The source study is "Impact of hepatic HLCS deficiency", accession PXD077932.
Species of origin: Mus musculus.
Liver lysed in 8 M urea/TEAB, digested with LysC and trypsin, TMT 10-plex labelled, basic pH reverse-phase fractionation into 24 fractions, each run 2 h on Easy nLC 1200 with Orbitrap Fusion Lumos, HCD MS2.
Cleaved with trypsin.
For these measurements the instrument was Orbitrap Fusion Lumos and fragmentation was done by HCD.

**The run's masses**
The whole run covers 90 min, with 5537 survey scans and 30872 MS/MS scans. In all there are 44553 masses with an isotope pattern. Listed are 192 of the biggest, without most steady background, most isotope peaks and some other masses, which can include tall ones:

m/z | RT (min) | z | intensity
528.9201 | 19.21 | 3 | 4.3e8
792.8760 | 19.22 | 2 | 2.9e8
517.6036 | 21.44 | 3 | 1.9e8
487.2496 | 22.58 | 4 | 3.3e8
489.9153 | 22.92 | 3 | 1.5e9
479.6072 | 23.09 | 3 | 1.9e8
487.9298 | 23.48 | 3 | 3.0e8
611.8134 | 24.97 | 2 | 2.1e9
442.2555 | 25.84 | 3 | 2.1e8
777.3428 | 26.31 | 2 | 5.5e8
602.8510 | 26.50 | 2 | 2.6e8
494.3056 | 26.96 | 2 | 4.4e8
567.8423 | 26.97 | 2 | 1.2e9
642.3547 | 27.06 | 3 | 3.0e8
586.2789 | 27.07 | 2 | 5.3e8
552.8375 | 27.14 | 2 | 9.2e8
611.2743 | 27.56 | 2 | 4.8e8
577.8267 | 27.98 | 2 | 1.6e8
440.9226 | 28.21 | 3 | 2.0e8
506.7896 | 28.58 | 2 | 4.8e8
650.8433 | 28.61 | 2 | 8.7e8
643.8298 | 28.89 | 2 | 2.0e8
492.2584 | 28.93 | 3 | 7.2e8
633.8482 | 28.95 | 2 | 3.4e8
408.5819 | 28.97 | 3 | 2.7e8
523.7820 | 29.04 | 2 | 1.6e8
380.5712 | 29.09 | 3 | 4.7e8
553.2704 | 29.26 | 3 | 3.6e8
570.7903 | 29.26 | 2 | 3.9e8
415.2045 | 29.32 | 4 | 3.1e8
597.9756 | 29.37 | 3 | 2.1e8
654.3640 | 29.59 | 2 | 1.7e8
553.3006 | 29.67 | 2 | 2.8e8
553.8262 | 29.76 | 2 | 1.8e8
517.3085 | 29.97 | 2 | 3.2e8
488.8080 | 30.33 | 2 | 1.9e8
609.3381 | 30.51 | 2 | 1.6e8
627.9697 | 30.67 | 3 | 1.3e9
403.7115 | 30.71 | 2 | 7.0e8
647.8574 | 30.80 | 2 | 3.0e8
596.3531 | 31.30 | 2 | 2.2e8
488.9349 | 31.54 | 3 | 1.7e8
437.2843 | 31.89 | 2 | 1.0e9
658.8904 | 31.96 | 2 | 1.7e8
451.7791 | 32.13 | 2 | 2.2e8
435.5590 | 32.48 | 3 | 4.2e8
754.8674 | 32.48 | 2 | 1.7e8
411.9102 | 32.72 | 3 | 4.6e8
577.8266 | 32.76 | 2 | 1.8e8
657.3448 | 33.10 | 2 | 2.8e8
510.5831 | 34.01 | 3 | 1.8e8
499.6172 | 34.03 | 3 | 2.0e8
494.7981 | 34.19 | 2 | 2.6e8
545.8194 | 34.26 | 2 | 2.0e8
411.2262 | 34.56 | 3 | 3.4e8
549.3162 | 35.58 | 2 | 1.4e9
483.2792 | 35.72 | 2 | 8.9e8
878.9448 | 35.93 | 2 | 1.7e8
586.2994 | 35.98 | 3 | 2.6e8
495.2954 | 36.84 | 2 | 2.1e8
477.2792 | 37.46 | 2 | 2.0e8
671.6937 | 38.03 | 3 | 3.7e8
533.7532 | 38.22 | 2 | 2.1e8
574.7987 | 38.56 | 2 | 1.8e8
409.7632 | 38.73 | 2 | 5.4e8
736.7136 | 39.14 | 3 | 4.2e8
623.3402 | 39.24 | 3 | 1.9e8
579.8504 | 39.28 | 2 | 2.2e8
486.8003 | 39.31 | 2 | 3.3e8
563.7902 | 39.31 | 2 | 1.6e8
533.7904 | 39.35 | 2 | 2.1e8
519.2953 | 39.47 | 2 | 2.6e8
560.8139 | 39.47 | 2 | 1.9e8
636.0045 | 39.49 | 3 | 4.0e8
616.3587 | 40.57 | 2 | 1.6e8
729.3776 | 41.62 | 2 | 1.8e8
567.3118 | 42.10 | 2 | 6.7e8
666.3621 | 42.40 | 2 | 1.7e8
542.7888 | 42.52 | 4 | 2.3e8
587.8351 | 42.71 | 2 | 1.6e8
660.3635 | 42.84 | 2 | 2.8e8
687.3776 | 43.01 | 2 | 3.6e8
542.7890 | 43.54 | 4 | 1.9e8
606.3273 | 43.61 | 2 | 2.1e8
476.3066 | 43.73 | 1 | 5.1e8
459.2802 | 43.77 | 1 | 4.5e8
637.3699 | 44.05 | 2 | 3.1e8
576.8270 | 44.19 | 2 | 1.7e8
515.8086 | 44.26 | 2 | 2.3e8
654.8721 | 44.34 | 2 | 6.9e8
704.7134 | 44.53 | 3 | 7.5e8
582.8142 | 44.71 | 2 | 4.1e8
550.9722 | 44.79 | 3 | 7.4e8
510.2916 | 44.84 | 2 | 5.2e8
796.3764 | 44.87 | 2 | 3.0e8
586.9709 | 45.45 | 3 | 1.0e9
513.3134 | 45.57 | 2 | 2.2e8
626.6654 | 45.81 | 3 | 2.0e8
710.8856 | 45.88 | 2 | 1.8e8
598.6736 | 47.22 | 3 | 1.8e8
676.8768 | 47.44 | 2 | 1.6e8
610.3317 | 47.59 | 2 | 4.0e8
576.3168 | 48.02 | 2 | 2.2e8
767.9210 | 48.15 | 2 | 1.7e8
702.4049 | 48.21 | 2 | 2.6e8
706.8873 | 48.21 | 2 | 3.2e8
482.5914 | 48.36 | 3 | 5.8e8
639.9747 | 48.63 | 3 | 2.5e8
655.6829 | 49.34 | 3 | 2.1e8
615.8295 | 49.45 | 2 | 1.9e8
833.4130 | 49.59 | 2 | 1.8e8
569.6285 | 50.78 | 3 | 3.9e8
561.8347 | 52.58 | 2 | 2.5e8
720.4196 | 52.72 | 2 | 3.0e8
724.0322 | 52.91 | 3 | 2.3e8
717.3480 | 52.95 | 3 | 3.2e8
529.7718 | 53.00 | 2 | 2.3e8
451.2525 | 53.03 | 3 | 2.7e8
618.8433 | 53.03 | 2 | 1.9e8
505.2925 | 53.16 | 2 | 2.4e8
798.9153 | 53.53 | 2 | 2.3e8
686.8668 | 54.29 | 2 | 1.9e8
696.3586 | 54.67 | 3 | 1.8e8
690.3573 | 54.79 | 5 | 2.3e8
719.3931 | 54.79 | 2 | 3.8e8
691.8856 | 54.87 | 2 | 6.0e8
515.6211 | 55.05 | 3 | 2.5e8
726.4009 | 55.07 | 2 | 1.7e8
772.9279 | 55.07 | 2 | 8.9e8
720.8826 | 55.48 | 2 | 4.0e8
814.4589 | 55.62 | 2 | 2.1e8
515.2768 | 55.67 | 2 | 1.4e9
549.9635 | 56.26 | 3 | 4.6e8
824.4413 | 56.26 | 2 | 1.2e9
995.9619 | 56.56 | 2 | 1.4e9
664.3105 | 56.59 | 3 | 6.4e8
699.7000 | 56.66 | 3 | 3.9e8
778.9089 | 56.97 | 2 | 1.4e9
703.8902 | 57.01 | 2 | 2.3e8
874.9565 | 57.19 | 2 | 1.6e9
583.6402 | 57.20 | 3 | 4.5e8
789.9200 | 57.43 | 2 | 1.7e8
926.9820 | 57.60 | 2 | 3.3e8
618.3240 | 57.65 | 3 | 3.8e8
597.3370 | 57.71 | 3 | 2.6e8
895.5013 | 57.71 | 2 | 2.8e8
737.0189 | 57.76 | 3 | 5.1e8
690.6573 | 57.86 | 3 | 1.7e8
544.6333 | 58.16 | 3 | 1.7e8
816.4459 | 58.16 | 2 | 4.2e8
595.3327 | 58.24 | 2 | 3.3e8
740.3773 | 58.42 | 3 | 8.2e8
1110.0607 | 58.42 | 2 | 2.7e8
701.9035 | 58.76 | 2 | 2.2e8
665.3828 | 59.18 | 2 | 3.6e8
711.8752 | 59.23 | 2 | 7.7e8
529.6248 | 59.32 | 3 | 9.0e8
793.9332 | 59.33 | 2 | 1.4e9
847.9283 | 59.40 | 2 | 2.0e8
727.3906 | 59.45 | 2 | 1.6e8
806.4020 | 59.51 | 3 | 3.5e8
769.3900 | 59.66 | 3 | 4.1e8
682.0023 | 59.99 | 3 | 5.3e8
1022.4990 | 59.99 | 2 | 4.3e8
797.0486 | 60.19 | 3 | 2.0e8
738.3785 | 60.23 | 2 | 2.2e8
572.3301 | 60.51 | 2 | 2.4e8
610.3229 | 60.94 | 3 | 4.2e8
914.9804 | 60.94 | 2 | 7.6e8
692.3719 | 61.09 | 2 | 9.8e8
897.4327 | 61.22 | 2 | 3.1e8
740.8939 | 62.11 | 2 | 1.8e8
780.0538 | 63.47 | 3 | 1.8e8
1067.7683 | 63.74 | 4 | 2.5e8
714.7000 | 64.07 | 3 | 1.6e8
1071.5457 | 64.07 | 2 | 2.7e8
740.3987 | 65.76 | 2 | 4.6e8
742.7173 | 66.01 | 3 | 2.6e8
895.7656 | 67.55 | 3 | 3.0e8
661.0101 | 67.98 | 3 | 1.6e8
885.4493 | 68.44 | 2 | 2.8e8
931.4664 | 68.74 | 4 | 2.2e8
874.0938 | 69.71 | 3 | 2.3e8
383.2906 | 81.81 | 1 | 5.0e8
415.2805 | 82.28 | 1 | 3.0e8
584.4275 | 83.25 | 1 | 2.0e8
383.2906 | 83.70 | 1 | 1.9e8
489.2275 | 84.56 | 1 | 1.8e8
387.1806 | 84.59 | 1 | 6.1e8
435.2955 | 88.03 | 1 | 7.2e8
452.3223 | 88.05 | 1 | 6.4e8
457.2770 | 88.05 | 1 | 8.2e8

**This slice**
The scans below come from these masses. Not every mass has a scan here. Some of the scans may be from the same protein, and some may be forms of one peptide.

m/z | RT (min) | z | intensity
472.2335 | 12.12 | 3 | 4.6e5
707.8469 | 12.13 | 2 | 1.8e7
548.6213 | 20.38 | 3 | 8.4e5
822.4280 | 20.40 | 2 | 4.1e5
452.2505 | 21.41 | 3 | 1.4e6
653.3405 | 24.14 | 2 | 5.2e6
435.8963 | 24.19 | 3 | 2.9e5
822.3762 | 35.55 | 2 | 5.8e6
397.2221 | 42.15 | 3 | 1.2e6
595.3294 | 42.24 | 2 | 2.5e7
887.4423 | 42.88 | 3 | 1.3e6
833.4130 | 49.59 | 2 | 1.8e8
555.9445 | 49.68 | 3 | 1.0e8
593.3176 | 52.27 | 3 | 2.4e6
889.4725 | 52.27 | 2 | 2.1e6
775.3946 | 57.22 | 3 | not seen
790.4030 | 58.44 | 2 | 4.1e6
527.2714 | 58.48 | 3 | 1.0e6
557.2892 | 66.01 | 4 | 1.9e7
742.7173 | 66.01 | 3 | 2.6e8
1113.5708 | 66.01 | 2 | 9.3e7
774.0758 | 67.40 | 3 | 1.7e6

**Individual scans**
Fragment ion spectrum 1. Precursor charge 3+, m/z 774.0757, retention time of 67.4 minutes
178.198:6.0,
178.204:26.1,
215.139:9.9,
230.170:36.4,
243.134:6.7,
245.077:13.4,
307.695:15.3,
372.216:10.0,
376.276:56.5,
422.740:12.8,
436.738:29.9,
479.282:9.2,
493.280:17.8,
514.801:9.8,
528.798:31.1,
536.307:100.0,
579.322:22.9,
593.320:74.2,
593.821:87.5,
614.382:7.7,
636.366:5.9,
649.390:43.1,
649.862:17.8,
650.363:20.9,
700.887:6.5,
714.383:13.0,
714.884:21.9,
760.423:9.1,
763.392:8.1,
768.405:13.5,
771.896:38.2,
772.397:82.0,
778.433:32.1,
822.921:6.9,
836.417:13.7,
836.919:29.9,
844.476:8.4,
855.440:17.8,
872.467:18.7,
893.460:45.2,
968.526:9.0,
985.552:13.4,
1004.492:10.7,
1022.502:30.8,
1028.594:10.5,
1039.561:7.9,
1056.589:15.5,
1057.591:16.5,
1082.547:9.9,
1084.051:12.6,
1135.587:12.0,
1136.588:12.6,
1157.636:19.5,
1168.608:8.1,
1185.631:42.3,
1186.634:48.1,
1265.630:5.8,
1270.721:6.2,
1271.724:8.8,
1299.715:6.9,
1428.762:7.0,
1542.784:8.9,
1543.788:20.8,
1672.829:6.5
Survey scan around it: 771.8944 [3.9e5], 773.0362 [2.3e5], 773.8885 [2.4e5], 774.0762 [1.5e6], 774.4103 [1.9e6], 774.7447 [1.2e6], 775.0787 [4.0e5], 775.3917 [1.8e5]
Top hit: [+229.1629]-LRDEELAELEDELC[+57.0215]K[+229.1629]
Probability: 99%
Protein: Tumor necrosis factor receptor type 1-associated DEATH domain protein (Tradd, Q3U0V2)
Fragment ions: 376.276 y1, 536.307 y2, 649.390 y3, 778.433 y4, 893.460 y5, 1022.502 y6, 1135.587 y7, 614.382 b3, 307.695 b3 2+, 372.216 b4 2+, 872.467 b5, 436.738 b5 2+, 985.552 b6, 493.280 b6 2+, 1056.589 b7, 528.798 b7 2+, 1185.631 b8, 593.320 b8 2+, 649.862 b9 2+, 714.383 b10 2+, 1542.784 b11, 771.896 b11 2+, 836.417 b12 2+, 760.423 y4-H2O, 1004.492 y6-H2O, 855.440 b5-NH3, 968.526 b6-NH3, 1039.561 b7-NH3, 1168.608 b8-NH3, 844.476 a5, 1028.594 a7, 1157.636 a8, 768.405 prec-NH3 3+, 215.139 internal-EL-CO, 243.134 internal-EL, 245.077 internal-DE, 230.170 cleaved tag, 593.821 b8 2+ isotope, 650.363 b9 2+ isotope, 714.884 b10 2+ isotope, 1057.591 b7 isotope, 1136.588 y7 isotope, 1186.634 b8 isotope

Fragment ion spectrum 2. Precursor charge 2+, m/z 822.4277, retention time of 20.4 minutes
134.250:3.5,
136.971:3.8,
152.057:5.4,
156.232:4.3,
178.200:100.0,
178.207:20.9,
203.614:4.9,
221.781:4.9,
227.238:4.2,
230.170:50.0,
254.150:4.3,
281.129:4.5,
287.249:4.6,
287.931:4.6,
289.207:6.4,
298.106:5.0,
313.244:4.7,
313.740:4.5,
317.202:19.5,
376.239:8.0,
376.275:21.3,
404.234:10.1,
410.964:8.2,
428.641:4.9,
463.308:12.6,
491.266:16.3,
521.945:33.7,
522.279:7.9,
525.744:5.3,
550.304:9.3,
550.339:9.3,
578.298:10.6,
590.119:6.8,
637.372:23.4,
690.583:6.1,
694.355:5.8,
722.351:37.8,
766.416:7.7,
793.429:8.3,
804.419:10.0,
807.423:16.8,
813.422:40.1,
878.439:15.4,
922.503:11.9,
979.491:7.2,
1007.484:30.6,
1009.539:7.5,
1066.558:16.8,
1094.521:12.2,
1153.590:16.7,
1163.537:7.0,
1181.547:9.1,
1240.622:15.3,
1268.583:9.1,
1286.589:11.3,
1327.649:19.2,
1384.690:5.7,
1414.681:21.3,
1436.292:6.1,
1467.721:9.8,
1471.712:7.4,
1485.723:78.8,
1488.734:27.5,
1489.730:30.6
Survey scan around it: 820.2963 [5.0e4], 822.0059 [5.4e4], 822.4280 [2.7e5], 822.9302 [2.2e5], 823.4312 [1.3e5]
Top hit: [+229.1629]-SSSSGSVGESSSK[+229.1629]
Probability: 99%
Protein: Keratin, type I cytoskeletal 10 (KRT10, P13645, Homo sapiens) (or a close relative), a common contaminant
Fragment ions: 376.275 y1, 463.308 y2, 550.339 y3, 637.372 y4, 766.416 y5, 922.503 y7, 1009.539 y8, 1066.558 y9, 1153.590 y10, 1240.622 y11, 1327.649 y12, 317.202 b1, 404.234 b2, 491.266 b3, 578.298 b4, 722.351 b6, 878.439 b8, 1007.484 b9, 1094.521 b10, 1181.547 b11, 1268.583 b12, 1163.537 b11-H2O, 289.207 a1, 376.239 a2, 550.304 a4, 694.355 a6, 979.491 a9, 813.422 prec-H2O 2+, 230.170 cleaved tag

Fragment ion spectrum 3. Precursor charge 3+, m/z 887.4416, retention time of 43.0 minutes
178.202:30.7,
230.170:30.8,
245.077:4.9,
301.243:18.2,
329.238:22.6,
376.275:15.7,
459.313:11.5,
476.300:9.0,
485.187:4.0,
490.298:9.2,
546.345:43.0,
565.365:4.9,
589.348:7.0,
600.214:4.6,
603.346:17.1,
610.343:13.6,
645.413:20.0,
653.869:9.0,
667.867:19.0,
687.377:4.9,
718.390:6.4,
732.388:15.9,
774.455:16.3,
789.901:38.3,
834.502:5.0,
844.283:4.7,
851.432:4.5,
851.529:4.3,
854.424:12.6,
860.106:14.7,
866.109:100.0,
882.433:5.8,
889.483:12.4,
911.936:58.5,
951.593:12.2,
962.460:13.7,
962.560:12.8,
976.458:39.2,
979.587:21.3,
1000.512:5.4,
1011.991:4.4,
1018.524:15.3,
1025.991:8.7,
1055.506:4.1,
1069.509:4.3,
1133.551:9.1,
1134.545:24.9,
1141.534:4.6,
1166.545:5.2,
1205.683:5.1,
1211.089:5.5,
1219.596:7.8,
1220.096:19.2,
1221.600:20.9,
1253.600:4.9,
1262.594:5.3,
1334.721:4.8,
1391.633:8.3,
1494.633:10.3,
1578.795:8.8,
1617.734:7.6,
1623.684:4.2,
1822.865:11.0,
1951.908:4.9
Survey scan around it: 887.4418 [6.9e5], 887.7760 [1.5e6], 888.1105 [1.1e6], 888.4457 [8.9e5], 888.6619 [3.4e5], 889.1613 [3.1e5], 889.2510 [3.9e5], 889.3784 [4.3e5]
Top hit: [+229.1629]-VPRPTAQPEEEDEDEVSM[+15.9949]K[+229.1629]
Probability: 99%
Protein: FK506-binding protein 15 (Fkbp15, Q6P9Q6)
Fragment ions: 376.275 y1, 610.343 y3, 1166.545 y18 2+, 329.238 b1, 851.529 b6, 979.587 b7, 490.298 b7 2+, 1205.683 b9, 603.346 b9 2+, 1334.721 b10, 667.867 b10 2+, 732.388 b11 2+, 1578.795 b12, 789.901 b12 2+, 854.424 b13 2+, 1822.865 b14, 911.936 b14 2+, 1951.908 b15, 976.458 b15 2+, 1025.991 b16 2+, 1069.509 b17 2+, 459.313 y2-CH4SO, 546.345 y3-CH4SO, 645.413 y4-CH4SO, 774.455 y5-CH4SO, 889.483 y6-CH4SO, 1018.524 y7-CH4SO, 1133.551 y8-CH4SO, 1262.594 y9-CH4SO, 1391.633 y10-CH4SO, 1617.734 y12-CH4SO, 1134.545 y18-CH4SO 2+, 565.365 b3-NH3, 834.502 b6-NH3, 962.560 b7-NH3, 301.243 a1, 951.593 a7, 866.109 prec-CH4SO 3+, 245.077 internal-ED, 485.187 internal-PEEE, 600.214 internal-PEEED, 230.170 cleaved tag

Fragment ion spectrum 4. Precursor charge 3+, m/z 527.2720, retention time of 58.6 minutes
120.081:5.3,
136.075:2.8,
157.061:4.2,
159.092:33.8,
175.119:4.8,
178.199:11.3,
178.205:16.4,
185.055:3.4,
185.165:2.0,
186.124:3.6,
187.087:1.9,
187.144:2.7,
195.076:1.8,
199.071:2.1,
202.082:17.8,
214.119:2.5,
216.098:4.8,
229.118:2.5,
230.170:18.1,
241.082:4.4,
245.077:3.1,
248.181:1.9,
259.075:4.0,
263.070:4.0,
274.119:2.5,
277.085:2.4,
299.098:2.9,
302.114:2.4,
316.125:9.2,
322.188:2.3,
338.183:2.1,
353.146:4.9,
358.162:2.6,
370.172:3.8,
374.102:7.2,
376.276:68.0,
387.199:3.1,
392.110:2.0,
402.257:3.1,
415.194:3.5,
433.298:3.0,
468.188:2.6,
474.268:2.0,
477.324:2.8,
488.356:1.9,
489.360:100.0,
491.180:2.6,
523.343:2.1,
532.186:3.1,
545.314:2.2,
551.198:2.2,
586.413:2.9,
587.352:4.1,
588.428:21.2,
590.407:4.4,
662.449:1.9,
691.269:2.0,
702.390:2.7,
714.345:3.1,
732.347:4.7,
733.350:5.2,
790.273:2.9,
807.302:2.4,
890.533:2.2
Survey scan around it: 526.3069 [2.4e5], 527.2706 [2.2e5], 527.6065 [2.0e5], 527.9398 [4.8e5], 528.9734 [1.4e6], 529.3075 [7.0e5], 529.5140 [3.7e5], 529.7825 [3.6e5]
Top hit: SNNVEM[+15.9949]DWVLK[+229.1629]
Probability: 98%
Protein: Heterogeneous nuclear ribonucleoprotein H (Hnrnph1, O35737)
Fragment ions: 376.276 y1, 489.360 y2, 588.428 y3, 202.082 b2, 316.125 b3, 415.194 b4, 691.269 b6, 185.055 b2-NH3, 299.098 b3-NH3, 387.199 a4, 186.124 internal-NV-CO, 214.119 internal-NV, 229.118 internal-VE, 259.075 internal-EM[+15.9949]-H2O, 263.070 internal-M[+15.9949]D, 274.119 internal-DW-CO, 277.085 internal-EM[+15.9949], 302.114 internal-DW, 374.102 internal-EM[+15.9949]D-H2O, 392.110 internal-EM[+15.9949]D, 491.180 internal-VEM[+15.9949]D, 159.092 imm. W, 230.170 cleaved tag

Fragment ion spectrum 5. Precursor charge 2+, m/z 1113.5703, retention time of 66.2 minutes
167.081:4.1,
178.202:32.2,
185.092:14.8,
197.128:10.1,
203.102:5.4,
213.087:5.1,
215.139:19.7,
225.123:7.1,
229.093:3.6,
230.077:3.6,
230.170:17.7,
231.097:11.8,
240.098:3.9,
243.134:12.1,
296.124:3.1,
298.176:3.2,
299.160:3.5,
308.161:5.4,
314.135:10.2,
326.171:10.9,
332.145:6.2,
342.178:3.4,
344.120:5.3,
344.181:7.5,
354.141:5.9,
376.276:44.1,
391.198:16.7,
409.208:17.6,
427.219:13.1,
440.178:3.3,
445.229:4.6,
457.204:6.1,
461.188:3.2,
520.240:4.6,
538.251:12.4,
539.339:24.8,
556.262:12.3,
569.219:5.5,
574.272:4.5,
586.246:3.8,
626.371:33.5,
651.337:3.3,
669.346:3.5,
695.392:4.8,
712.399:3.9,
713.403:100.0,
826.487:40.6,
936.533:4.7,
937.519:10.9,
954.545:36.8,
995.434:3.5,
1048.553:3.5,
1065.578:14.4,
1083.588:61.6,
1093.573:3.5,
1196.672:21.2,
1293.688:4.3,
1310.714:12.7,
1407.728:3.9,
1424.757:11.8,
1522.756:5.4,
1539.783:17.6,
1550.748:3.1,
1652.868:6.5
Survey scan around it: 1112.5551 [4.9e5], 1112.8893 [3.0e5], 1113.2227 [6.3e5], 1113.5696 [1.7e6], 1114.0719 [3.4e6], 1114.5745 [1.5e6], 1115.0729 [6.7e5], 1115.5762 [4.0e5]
Top hit: ELTTEIDNNIEQISSYK[+229.1629]
Probability: 99%
Protein: Keratin, type I cytoskeletal 10 (KRT10, P13645, Homo sapiens) (or a close relative), a common contaminant
Fragment ions: 376.276 y1, 539.339 y2, 626.371 y3, 713.403 y4, 826.487 y5, 954.545 y6, 1083.588 y7, 1196.672 y8, 1310.714 y9, 1424.757 y10, 1539.783 y11, 1652.868 y12, 243.134 b2, 344.181 b3, 445.229 b4, 574.272 b5, 695.392 y4-H2O, 936.533 y6-H2O, 937.519 y6-NH3, 1065.578 y7-H2O, 1293.688 y9-NH3, 1407.728 y10-NH3, 1522.756 y11-NH3, 225.123 b2-H2O, 326.171 b3-H2O, 427.219 b4-H2O, 556.262 b5-H2O, 669.346 b6-H2O, 215.139 a2, 185.092 internal-TT-H2O, 203.102 internal-TT, 213.087 internal-TE-H2O, 229.093 internal-NN, 230.077 internal-DN, 231.097 internal-TE, 314.135 internal-TTE-H2O, 332.145 internal-TTE, 342.178 internal-NNI, 344.120 internal-DNN, 457.204 internal-IDNN, 230.170 cleaved tag

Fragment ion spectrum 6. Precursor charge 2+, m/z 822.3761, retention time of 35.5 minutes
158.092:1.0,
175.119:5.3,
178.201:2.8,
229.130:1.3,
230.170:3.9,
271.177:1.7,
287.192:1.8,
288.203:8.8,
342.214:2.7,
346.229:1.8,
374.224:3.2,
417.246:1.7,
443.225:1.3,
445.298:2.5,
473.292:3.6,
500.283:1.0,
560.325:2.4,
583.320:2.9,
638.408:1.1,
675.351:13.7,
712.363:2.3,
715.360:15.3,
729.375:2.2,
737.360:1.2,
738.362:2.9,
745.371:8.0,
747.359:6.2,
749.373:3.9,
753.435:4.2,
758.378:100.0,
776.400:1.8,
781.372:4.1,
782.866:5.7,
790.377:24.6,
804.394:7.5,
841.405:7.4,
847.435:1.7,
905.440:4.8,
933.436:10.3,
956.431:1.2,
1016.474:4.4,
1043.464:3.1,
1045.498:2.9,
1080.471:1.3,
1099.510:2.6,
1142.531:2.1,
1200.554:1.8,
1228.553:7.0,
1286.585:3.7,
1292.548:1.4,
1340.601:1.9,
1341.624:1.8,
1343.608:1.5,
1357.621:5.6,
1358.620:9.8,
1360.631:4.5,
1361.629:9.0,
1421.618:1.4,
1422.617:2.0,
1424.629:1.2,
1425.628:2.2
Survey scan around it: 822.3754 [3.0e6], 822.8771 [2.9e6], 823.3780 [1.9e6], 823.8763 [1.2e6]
Top hit: [+229.1629]-GSVSDEEM[+15.9949]M[+15.9949]ELR
Probability: 99%
Protein: Plastin-2 (Lcp1, Q61233)
Fragment ions: 175.119 y1, 288.203 y2, 417.246 y3, 287.192 b1, 374.224 b2, 473.292 b3, 560.325 b4, 675.351 b5, 804.394 b6, 933.436 b7, 1080.471 b8, 158.092 y1-NH3, 271.177 y2-NH3, 500.283 y4-CH4SO, 1016.474 b8-CH4SO, 1292.548 b10-CH4SO, 346.229 a2, 445.298 a3, 776.400 a6, 905.440 a7, 790.377 prec-CH4SO 2+, 230.170 cleaved tag

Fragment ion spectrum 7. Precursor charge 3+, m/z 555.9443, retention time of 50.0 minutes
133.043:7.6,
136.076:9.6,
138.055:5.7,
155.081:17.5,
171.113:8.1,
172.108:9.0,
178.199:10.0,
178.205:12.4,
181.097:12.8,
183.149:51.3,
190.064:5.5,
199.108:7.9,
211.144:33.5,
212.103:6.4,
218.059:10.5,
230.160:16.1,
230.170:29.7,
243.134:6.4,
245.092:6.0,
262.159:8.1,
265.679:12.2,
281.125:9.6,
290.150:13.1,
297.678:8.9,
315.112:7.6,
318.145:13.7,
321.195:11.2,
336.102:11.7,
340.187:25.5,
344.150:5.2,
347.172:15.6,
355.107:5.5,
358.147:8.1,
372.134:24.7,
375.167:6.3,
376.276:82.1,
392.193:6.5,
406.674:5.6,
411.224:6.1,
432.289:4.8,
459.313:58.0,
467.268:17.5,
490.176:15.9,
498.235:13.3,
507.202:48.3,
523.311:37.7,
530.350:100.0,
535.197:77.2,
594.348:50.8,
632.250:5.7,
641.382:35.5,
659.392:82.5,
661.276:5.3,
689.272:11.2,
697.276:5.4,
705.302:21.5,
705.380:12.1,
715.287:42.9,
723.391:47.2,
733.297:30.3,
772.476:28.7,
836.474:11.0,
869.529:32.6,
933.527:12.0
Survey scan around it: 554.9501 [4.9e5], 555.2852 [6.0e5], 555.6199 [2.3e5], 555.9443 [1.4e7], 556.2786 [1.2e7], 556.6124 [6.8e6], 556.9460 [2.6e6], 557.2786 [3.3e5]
Top hit: C[+57.0215]GPGYPTPLEAM[+15.9949]K[+229.1629]
Probability: 99%
Protein: Selenium-binding protein 2 (Selenbp2, Q63836)
Fragment ions: 376.276 y1, 523.311 y2, 262.159 y2 2+, 594.348 y3, 297.678 y3 2+, 723.391 y4, 836.474 y5, 933.527 y6, 467.268 y6 2+, 218.059 b2, 315.112 b3, 372.134 b4, 535.197 b5, 632.250 b6, 733.297 b7, 459.313 y2-CH4SO, 230.160 y2-CH4SO 2+, 530.350 y3-CH4SO, 265.679 y3-CH4SO 2+, 659.392 y4-CH4SO, 705.380 y4-H2O, 772.476 y5-CH4SO, 869.529 y6-CH4SO, 715.287 b7-H2O, 133.043 a1, 190.064 a2, 507.202 a5, 705.302 a7, 212.103 internal-GPG, 318.145 internal-PGY, 340.187 internal-PLE, 375.167 internal-GPGY, 411.224 internal-PLEA, 136.076 imm. Y, 230.170 cleaved tag

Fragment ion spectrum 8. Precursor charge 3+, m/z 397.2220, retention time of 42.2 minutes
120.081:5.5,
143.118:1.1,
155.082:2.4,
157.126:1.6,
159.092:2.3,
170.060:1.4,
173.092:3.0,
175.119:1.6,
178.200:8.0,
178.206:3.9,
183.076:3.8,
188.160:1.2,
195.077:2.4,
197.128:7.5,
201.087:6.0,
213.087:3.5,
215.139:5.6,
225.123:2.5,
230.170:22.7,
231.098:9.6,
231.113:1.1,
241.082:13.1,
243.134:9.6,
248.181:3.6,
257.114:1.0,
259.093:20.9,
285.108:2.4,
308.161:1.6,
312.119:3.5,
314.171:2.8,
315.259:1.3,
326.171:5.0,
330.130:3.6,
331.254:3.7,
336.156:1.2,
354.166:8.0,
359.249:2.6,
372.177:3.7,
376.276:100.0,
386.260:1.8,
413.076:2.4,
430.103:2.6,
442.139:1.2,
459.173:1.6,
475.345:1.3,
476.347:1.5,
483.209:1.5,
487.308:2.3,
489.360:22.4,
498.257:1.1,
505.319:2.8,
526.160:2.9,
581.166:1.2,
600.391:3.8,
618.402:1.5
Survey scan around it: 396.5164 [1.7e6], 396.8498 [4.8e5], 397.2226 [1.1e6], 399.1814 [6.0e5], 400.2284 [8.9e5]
Top hit: EEIEAEIK[+229.1629]
Probability: 99%
Protein: 26S proteasome non-ATPase regulatory subunit 9 (Psmd9, Q9CR00)
Fragment ions: 376.276 y1, 489.360 y2, 618.402 y3, 259.093 b2, 372.177 b3, 359.249 y1-NH3, 600.391 y3-H2O, 241.082 b2-H2O, 354.166 b3-H2O, 483.209 b4-H2O, 231.098 a2, 173.092 internal-EA-CO, 183.076 internal-EA-H2O, 201.087 internal-EA, 215.139 internal-EI-CO, 225.123 internal-EI-H2O, 243.134 internal-EI, 312.119 internal-EAE-H2O, 314.171 internal-IEA, 330.130 internal-EAE, 230.170 cleaved tag

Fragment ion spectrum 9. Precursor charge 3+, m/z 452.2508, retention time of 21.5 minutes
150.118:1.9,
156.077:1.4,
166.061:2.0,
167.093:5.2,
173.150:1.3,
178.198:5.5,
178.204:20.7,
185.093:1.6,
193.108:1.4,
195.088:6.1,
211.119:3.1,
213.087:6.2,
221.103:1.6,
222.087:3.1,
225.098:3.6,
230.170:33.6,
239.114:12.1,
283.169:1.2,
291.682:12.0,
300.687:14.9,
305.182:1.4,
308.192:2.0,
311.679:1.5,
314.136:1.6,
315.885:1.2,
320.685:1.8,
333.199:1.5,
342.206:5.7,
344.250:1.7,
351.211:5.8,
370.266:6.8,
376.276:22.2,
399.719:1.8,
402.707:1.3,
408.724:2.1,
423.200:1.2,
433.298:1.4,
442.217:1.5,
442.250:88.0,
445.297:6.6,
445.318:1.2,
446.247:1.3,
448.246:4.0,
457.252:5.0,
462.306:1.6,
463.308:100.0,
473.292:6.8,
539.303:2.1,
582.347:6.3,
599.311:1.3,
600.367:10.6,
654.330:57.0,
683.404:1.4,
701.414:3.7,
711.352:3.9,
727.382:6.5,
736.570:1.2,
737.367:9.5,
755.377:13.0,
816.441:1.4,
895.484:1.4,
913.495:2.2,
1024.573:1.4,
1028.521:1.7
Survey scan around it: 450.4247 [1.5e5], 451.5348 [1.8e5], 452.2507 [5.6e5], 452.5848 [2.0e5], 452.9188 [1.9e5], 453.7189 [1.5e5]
Top hit: [+229.1629]-PDPDTHSK[+229.1629]
Probability: 99%
Protein: Molybdenum cofactor biosynthesis protein 1 (Mocs1, Q5RKZ7)
Fragment ions: 376.276 y1, 463.308 y2, 600.367 y3, 300.687 y3 2+, 701.414 y4, 351.211 y4 2+, 816.441 y5, 408.724 y5 2+, 913.495 y6, 457.252 y6 2+, 1028.521 y7, 442.250 b2, 539.303 b3, 654.330 b4, 755.377 b5, 445.297 y2-H2O, 291.682 y3-H2O 2+, 683.404 y4-H2O, 342.206 y4-H2O 2+, 399.719 y5-H2O 2+, 895.484 y6-H2O, 448.246 y6-H2O 2+, 737.367 b5-H2O, 727.382 a5, 446.247 prec-H2O 3+, 185.093 internal-DP-CO, 211.119 internal-TH-CO, 213.087 internal-DP, 221.103 internal-TH-H2O, 225.098 internal-HS, 239.114 internal-TH, 314.136 internal-PDT, 230.170 cleaved tag

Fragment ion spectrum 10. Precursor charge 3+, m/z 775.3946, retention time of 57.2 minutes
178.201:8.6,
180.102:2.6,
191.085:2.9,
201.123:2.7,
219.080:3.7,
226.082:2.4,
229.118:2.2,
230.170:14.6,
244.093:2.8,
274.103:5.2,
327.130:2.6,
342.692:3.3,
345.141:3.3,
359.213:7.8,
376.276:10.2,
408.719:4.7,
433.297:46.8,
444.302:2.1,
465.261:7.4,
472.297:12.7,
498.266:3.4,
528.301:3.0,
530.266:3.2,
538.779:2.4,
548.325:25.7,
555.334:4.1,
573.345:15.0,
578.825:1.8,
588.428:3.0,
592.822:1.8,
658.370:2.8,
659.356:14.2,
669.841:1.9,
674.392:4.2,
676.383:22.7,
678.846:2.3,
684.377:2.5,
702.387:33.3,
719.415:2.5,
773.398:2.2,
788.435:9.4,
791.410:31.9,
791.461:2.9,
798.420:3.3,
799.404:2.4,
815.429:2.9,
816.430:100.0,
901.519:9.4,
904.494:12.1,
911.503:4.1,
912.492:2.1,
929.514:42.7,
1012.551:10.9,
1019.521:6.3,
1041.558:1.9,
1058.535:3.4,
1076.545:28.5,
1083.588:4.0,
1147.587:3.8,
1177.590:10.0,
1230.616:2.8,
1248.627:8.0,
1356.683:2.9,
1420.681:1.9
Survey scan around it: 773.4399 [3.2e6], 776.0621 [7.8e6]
Top hit: [+229.1629]-EITENLM[+15.9949]ATGDLDQDGK[+229.1629]
Probability: 99%
Protein: Plastin-2 (Lcp1, Q61233)
Fragment ions: 376.276 y1, 433.297 y2, 548.325 y3, 676.383 y4, 791.410 y5, 904.494 y6, 1019.521 y7, 538.779 y8 2+, 1177.590 y9, 359.213 b1, 472.297 b2, 573.345 b3, 702.387 b4, 816.430 b5, 929.514 b6, 1076.545 b7, 1147.587 b8, 1248.627 b9, 1420.681 b11, 658.370 y4-H2O, 659.356 y4-NH3, 773.398 y5-H2O, 530.266 y8-NH3 2+, 555.334 b3-H2O, 684.377 b4-H2O, 798.420 b5-H2O, 799.404 b5-NH3, 911.503 b6-H2O, 912.492 b6-NH3, 1012.551 b7-CH4SO, 1058.535 b7-H2O, 1083.588 b8-CH4SO, 1230.616 b9-H2O, 1356.683 b11-CH4SO, 444.302 a2, 674.392 a4, 788.435 a5, 901.519 a6, 191.085 internal-M[+15.9949]A-CO, 201.123 internal-DL-CO, 219.080 internal-M[+15.9949]A, 226.082 internal-EN-H2O, 229.118 internal-DL, 244.093 internal-EN, 274.103 internal-TGD, 327.130 internal-TEN-H2O, 345.141 internal-TEN, 230.170 cleaved tag

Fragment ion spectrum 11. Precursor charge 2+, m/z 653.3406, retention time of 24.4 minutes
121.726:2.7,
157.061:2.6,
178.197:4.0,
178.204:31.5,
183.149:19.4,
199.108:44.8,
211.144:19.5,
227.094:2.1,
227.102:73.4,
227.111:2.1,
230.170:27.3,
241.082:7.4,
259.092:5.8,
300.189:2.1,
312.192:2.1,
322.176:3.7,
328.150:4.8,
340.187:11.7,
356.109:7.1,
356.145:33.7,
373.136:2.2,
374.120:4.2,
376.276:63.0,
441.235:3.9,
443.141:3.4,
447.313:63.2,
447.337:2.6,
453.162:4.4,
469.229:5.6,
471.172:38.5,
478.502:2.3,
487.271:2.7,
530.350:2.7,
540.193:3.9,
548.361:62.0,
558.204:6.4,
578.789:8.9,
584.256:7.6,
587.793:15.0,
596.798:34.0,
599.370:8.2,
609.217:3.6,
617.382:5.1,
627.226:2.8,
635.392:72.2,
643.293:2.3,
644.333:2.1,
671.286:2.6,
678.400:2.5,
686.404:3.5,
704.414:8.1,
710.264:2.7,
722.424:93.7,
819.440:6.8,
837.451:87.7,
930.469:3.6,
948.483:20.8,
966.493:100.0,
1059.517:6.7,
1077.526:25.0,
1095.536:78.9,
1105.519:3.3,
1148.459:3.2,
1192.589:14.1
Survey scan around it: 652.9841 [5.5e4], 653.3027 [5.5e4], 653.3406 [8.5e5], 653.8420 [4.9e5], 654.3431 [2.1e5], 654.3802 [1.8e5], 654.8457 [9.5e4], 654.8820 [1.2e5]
Top hit: LPEEDSSTAK[+229.1629]
Probability: 99%
Protein: Molybdenum cofactor biosynthesis protein 1 (Mocs1, Q5RKZ7)
Fragment ions: 376.276 y1, 447.313 y2, 548.361 y3, 635.392 y4, 722.424 y5, 837.451 y6, 966.493 y7, 1095.536 y8, 1192.589 y9, 596.798 y9 2+, 211.144 b2, 340.187 b3, 469.229 b4, 584.256 b5, 671.286 b6, 530.350 y3-H2O, 617.382 y4-H2O, 704.414 y5-H2O, 819.440 y6-H2O, 948.483 y7-H2O, 1077.526 y8-H2O, 587.793 y9-H2O 2+, 322.176 b3-H2O, 183.149 a2, 312.192 a3, 441.235 a4, 643.293 a6, 644.333 prec-H2O 2+, 199.108 internal-PE-CO, 227.102 internal-PE, 241.082 internal-EE-H2O, 259.092 internal-EE, 356.109 internal-EED-H2O, 356.145 internal-PEE, 374.120 internal-EED, 471.172 internal-PEED, 558.204 internal-PEEDS, 230.170 cleaved tag

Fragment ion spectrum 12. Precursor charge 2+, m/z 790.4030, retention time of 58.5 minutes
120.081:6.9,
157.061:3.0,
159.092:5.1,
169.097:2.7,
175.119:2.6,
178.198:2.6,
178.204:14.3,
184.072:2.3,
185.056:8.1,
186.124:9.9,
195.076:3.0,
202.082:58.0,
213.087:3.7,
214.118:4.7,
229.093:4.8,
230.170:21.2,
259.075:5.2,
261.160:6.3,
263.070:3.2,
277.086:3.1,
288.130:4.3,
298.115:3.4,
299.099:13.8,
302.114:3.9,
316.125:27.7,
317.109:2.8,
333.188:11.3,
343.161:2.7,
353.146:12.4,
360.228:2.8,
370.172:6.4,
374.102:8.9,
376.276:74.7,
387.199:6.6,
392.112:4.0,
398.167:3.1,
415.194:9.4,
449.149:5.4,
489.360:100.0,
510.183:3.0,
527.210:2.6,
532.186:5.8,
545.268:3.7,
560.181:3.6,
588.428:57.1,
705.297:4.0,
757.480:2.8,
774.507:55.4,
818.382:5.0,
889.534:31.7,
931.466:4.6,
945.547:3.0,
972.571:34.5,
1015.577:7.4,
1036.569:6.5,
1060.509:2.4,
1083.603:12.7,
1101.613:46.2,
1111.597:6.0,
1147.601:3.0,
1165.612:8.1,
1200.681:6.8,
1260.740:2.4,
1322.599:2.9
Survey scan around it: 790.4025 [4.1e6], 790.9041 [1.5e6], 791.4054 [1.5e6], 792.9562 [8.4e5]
Same neutral mass as scan 4, in a different charge state and at about the same time. Recurring here: scan 4's b2, b3, b4, y1, y2 and y3.
Top hit: SNNVEM[+15.9949]DWVLK[+229.1629]
Probability: 99%
Protein: Heterogeneous nuclear ribonucleoprotein H (Hnrnph1, O35737)
Fragment ions: 376.276 y1, 489.360 y2, 588.428 y3, 774.507 y4, 889.534 y5, 1036.569 y6, 1165.612 y7, 202.082 b2, 316.125 b3, 415.194 b4, 757.480 y4-NH3, 972.571 y6-CH4SO, 1101.613 y7-CH4SO, 1147.601 y7-H2O, 1200.681 y8-CH4SO, 184.072 b2-H2O, 185.056 b2-NH3, 298.115 b3-H2O, 299.099 b3-NH3, 398.167 b4-NH3, 527.210 b5-NH3, 288.130 a3, 387.199 a4, 186.124 internal-NV-CO, 214.118 internal-NV, 229.093 internal-NN, 259.075 internal-EM[+15.9949]-H2O, 263.070 internal-M[+15.9949]D, 277.086 internal-EM[+15.9949], 302.114 internal-DW, 343.161 internal-NVE, 374.102 internal-EM[+15.9949]D-H2O, 392.112 internal-EM[+15.9949]D, 449.149 internal-M[+15.9949]DW, 159.092 imm. W, 230.170 cleaved tag

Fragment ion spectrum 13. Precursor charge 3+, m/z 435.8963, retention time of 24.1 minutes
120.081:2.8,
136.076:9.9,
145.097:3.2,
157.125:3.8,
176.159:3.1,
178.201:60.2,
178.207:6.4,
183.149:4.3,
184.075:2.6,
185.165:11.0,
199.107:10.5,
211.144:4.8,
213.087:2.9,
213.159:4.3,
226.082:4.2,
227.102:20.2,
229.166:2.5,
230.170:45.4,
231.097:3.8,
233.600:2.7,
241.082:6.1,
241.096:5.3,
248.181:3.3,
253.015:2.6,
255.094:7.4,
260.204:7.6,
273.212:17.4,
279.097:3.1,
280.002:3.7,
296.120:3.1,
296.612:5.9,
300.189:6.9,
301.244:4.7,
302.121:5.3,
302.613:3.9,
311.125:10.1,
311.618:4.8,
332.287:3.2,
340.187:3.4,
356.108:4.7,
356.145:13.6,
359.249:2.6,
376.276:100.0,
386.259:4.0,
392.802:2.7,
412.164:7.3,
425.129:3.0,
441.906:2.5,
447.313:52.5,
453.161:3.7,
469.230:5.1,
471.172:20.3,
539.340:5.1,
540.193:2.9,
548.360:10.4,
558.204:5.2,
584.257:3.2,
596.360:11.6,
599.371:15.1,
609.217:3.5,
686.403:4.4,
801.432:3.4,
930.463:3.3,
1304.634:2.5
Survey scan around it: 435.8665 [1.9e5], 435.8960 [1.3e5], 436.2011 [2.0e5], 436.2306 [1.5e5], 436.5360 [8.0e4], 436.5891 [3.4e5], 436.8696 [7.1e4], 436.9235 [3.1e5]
The same neutral mass as scan 11, in a different charge state and at about the same time. The peaks in common include scan 11's b2, b3, b4, b5, y1, y2 and y3.
Top hit: LPEEDSSTAK[+229.1629]
Probability: 99%
Protein: Molybdenum cofactor biosynthesis protein 1 (Mocs1, Q5RKZ7)
Fragment ions: 376.276 y1, 447.313 y2, 548.360 y3, 211.144 b2, 340.187 b3, 469.230 b4, 584.257 b5, 359.249 y1-NH3, 183.149 a2, 356.145 internal-PEE, 471.172 internal-PEED, 558.204 internal-PEEDS, 230.170 cleaved tag

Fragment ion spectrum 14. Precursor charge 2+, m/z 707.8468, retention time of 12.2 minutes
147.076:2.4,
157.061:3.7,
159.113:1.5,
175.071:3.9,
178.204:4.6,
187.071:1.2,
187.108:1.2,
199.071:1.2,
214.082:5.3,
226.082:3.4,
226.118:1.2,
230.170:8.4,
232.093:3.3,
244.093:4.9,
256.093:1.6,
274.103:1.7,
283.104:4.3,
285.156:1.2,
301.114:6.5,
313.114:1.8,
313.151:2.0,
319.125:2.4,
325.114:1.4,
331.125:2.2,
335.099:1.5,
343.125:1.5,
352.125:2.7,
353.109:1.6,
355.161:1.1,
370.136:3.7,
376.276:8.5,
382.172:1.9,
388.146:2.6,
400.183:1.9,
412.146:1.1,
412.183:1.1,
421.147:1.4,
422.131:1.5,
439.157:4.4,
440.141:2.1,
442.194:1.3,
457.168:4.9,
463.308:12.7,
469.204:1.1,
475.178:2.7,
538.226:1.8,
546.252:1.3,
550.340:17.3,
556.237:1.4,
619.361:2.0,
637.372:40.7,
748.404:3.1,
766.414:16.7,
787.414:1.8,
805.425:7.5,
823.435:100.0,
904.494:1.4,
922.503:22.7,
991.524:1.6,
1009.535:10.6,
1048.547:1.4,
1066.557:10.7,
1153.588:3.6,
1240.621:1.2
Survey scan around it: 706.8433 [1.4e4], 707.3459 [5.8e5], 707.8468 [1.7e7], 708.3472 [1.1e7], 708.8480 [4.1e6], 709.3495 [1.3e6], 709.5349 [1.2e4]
Relative to scan 2, the neutral mass is about 229.16 Da lighter. Recurring here: scan 2's y3, y4, y5, y7, y8, y9, y10 and y11. Moved by the same mass: scan 2's b2 to 175.071.
Top hit: SSSSGSVGESSSK[+229.1629]
Probability: 99%
Protein: Keratin, type I cytoskeletal 10 (KRT10, P13645, Homo sapiens) (or a close relative), a common contaminant
Fragment ions: 376.276 y1, 463.308 y2, 550.340 y3, 637.372 y4, 766.414 y5, 823.435 y6, 922.503 y7, 1009.535 y8, 1066.557 y9, 1153.588 y10, 1240.621 y11, 175.071 b2, 619.361 y4-H2O, 748.404 y5-H2O, 805.425 y6-H2O, 904.494 y7-H2O, 991.524 y8-H2O, 1048.547 y9-H2O, 157.061 b2-H2O, 244.093 b3-H2O, 331.125 b4-H2O, 388.146 b5-H2O, 475.178 b6-H2O, 147.076 a2, 159.113 internal-SV-CO, 187.071 internal-GE, 187.108 internal-SV, 214.082 internal-SSG-H2O, 232.093 internal-SSG, 256.093 internal-GES-H2O, 274.103 internal-GES, 319.125 internal-SSSG, 230.170 cleaved tag

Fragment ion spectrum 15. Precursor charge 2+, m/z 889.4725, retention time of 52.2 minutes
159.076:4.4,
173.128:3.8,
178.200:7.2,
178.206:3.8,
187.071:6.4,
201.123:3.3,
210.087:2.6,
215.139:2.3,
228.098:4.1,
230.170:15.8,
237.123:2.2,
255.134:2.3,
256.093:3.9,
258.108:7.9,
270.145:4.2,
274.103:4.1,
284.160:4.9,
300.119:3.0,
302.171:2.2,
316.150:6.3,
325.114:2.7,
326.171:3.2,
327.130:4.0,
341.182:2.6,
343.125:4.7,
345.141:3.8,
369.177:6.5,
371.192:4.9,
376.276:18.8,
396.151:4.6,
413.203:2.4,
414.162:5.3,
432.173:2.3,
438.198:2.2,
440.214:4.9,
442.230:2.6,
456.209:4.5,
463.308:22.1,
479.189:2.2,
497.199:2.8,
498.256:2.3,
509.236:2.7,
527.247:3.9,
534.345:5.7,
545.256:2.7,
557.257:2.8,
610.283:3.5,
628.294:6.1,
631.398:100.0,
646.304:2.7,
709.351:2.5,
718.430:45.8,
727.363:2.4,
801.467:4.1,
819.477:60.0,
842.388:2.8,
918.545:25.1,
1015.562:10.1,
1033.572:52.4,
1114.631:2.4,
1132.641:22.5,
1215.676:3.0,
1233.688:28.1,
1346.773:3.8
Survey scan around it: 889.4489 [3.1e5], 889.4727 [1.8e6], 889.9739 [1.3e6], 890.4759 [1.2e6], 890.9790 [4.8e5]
Top hit: ADASSLTVDVTSPASK[+229.1629]
Probability: 99%
Protein: Golgi reassembly-stacking protein 2 (Gorasp2, Q99JX3)
Fragment ions: 376.276 y1, 463.308 y2, 534.345 y3, 631.398 y4, 718.430 y5, 819.477 y6, 918.545 y7, 1033.572 y8, 1132.641 y9, 1233.688 y10, 1346.773 y11, 187.071 b2, 258.108 b3, 345.141 b4, 432.173 b5, 545.256 b6, 646.304 b7, 801.467 y6-H2O, 1015.562 y8-H2O, 1114.631 y9-H2O, 1215.676 y10-H2O, 327.130 b4-H2O, 414.162 b5-H2O, 527.247 b6-H2O, 628.294 b7-H2O, 727.363 b8-H2O, 842.388 b9-H2O, 159.076 a2, 173.128 internal-SL-CO, 201.123 internal-SL, 215.139 internal-LT, 256.093 internal-DAS-H2O, 274.103 internal-DAS, 284.160 internal-SLT-H2O, 302.171 internal-SLT, 316.150 internal-TVD, 230.170 cleaved tag

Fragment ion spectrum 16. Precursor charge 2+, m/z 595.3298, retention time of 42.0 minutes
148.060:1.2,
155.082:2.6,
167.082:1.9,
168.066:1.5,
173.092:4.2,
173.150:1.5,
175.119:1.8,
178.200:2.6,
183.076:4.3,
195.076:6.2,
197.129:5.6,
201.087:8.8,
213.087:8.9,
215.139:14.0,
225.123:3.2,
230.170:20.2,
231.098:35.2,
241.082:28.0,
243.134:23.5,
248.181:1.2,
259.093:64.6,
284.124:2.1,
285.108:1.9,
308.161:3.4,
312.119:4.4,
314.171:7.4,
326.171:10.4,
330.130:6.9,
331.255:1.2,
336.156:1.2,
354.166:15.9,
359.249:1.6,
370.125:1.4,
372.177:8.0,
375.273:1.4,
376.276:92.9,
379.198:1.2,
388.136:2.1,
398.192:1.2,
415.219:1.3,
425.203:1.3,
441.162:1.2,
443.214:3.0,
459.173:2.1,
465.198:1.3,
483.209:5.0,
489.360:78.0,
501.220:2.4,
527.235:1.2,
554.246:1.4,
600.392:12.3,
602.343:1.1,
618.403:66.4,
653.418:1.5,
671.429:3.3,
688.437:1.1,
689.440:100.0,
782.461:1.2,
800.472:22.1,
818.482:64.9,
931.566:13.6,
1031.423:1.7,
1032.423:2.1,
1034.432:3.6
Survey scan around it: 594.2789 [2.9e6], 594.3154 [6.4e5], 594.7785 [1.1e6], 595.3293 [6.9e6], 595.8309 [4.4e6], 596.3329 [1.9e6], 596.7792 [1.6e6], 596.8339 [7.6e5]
Same neutral mass as scan 8, in a different charge state and at about the same time. Recurring here: scan 8's b2, b3, y1, y2 and y3.
Top hit: EEIEAEIK[+229.1629]
Probability: 99%
Protein: 26S proteasome non-ATPase regulatory subunit 9 (Psmd9, Q9CR00)
Fragment ions: 376.276 y1, 489.360 y2, 618.403 y3, 689.440 y4, 818.482 y5, 931.566 y6, 259.093 b2, 372.177 b3, 501.220 b4, 359.249 y1-NH3, 600.392 y3-H2O, 671.429 y4-H2O, 800.472 y5-H2O, 241.082 b2-H2O, 354.166 b3-H2O, 483.209 b4-H2O, 554.246 b5-H2O, 231.098 a2, 173.092 internal-EA-CO, 183.076 internal-EA-H2O, 201.087 internal-EA, 215.139 internal-EI-CO, 225.123 internal-EI-H2O, 243.134 internal-EI, 312.119 internal-EAE-H2O, 314.171 internal-IEA, 330.130 internal-EAE, 443.214 internal-EIEA, 230.170 cleaved tag

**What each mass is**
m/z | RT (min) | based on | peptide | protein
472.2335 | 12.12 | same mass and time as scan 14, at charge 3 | SSSSGSVGESSSK[+229.1629] | KRT10 of Homo sapiens (or a close relative), a contaminant
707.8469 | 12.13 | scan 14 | SSSSGSVGESSSK[+229.1629] | KRT10 of Homo sapiens (or a close relative), a contaminant
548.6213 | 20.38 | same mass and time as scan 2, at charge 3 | [+229.1629]-SSSSGSVGESSSK[+229.1629] | KRT10 of Homo sapiens (or a close relative), a contaminant
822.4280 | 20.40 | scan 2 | [+229.1629]-SSSSGSVGESSSK[+229.1629] | KRT10 of Homo sapiens (or a close relative), a contaminant
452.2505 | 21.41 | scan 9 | [+229.1629]-PDPDTHSK[+229.1629] | Mocs1
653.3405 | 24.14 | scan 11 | LPEEDSSTAK[+229.1629] | Mocs1
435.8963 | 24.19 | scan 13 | LPEEDSSTAK[+229.1629] | Mocs1
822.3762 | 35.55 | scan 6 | [+229.1629]-GSVSDEEM[+15.9949]M[+15.9949]ELR | Lcp1
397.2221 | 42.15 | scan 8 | EEIEAEIK[+229.1629] | Psmd9
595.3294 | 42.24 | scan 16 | EEIEAEIK[+229.1629] | Psmd9
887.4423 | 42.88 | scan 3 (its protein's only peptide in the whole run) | [+229.1629]-VPRPTAQPEEEDEDEVSM[+15.9949]K[+229.1629] | Fkbp15 (rests on one peptide)
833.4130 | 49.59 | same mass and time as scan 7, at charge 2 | C[+57.0215]GPGYPTPLEAM[+15.9949]K[+229.1629] | Selenbp2
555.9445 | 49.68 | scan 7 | C[+57.0215]GPGYPTPLEAM[+15.9949]K[+229.1629] | Selenbp2
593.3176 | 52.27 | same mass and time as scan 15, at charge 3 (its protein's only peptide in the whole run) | ADASSLTVDVTSPASK[+229.1629] | Gorasp2 (rests on one peptide)
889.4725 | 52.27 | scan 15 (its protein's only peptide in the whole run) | ADASSLTVDVTSPASK[+229.1629] | Gorasp2 (rests on one peptide)
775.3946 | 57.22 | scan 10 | [+229.1629]-EITENLM[+15.9949]ATGDLDQDGK[+229.1629] | Lcp1
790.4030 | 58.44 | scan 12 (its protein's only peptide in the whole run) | SNNVEM[+15.9949]DWVLK[+229.1629] | Hnrnph1 (rests on one peptide)
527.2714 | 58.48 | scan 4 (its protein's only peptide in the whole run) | SNNVEM[+15.9949]DWVLK[+229.1629] | Hnrnph1 (rests on one peptide)
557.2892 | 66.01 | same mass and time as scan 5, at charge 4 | ELTTEIDNNIEQISSYK[+229.1629] | KRT10 of Homo sapiens (or a close relative), a contaminant
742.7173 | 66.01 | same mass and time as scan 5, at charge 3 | ELTTEIDNNIEQISSYK[+229.1629] | KRT10 of Homo sapiens (or a close relative), a contaminant
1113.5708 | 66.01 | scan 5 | ELTTEIDNNIEQISSYK[+229.1629] | KRT10 of Homo sapiens (or a close relative), a contaminant
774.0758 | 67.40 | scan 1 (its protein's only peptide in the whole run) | [+229.1629]-LRDEELAELEDELC[+57.0215]K[+229.1629] | Tradd (rests on one peptide)

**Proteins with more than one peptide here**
- Scans 2, 5 and 14: 2 peptides of Keratin, type I cytoskeletal 10 (KRT10, P13645, Homo sapiens), a common contaminant. These scans cover residues 346-362 and 568-580 of its 584 residues.
- Scans 6 and 10: 2 peptides of Plastin-2 (Lcp1, Q61233). These scans cover residues 4-15 and 52-68 of its 627 residues.
- Scans 9, 11 and 13: 2 peptides of Molybdenum cofactor biosynthesis protein 1 (Mocs1, Q5RKZ7). These scans cover residues 281-290 and 453-460 of its 636 residues.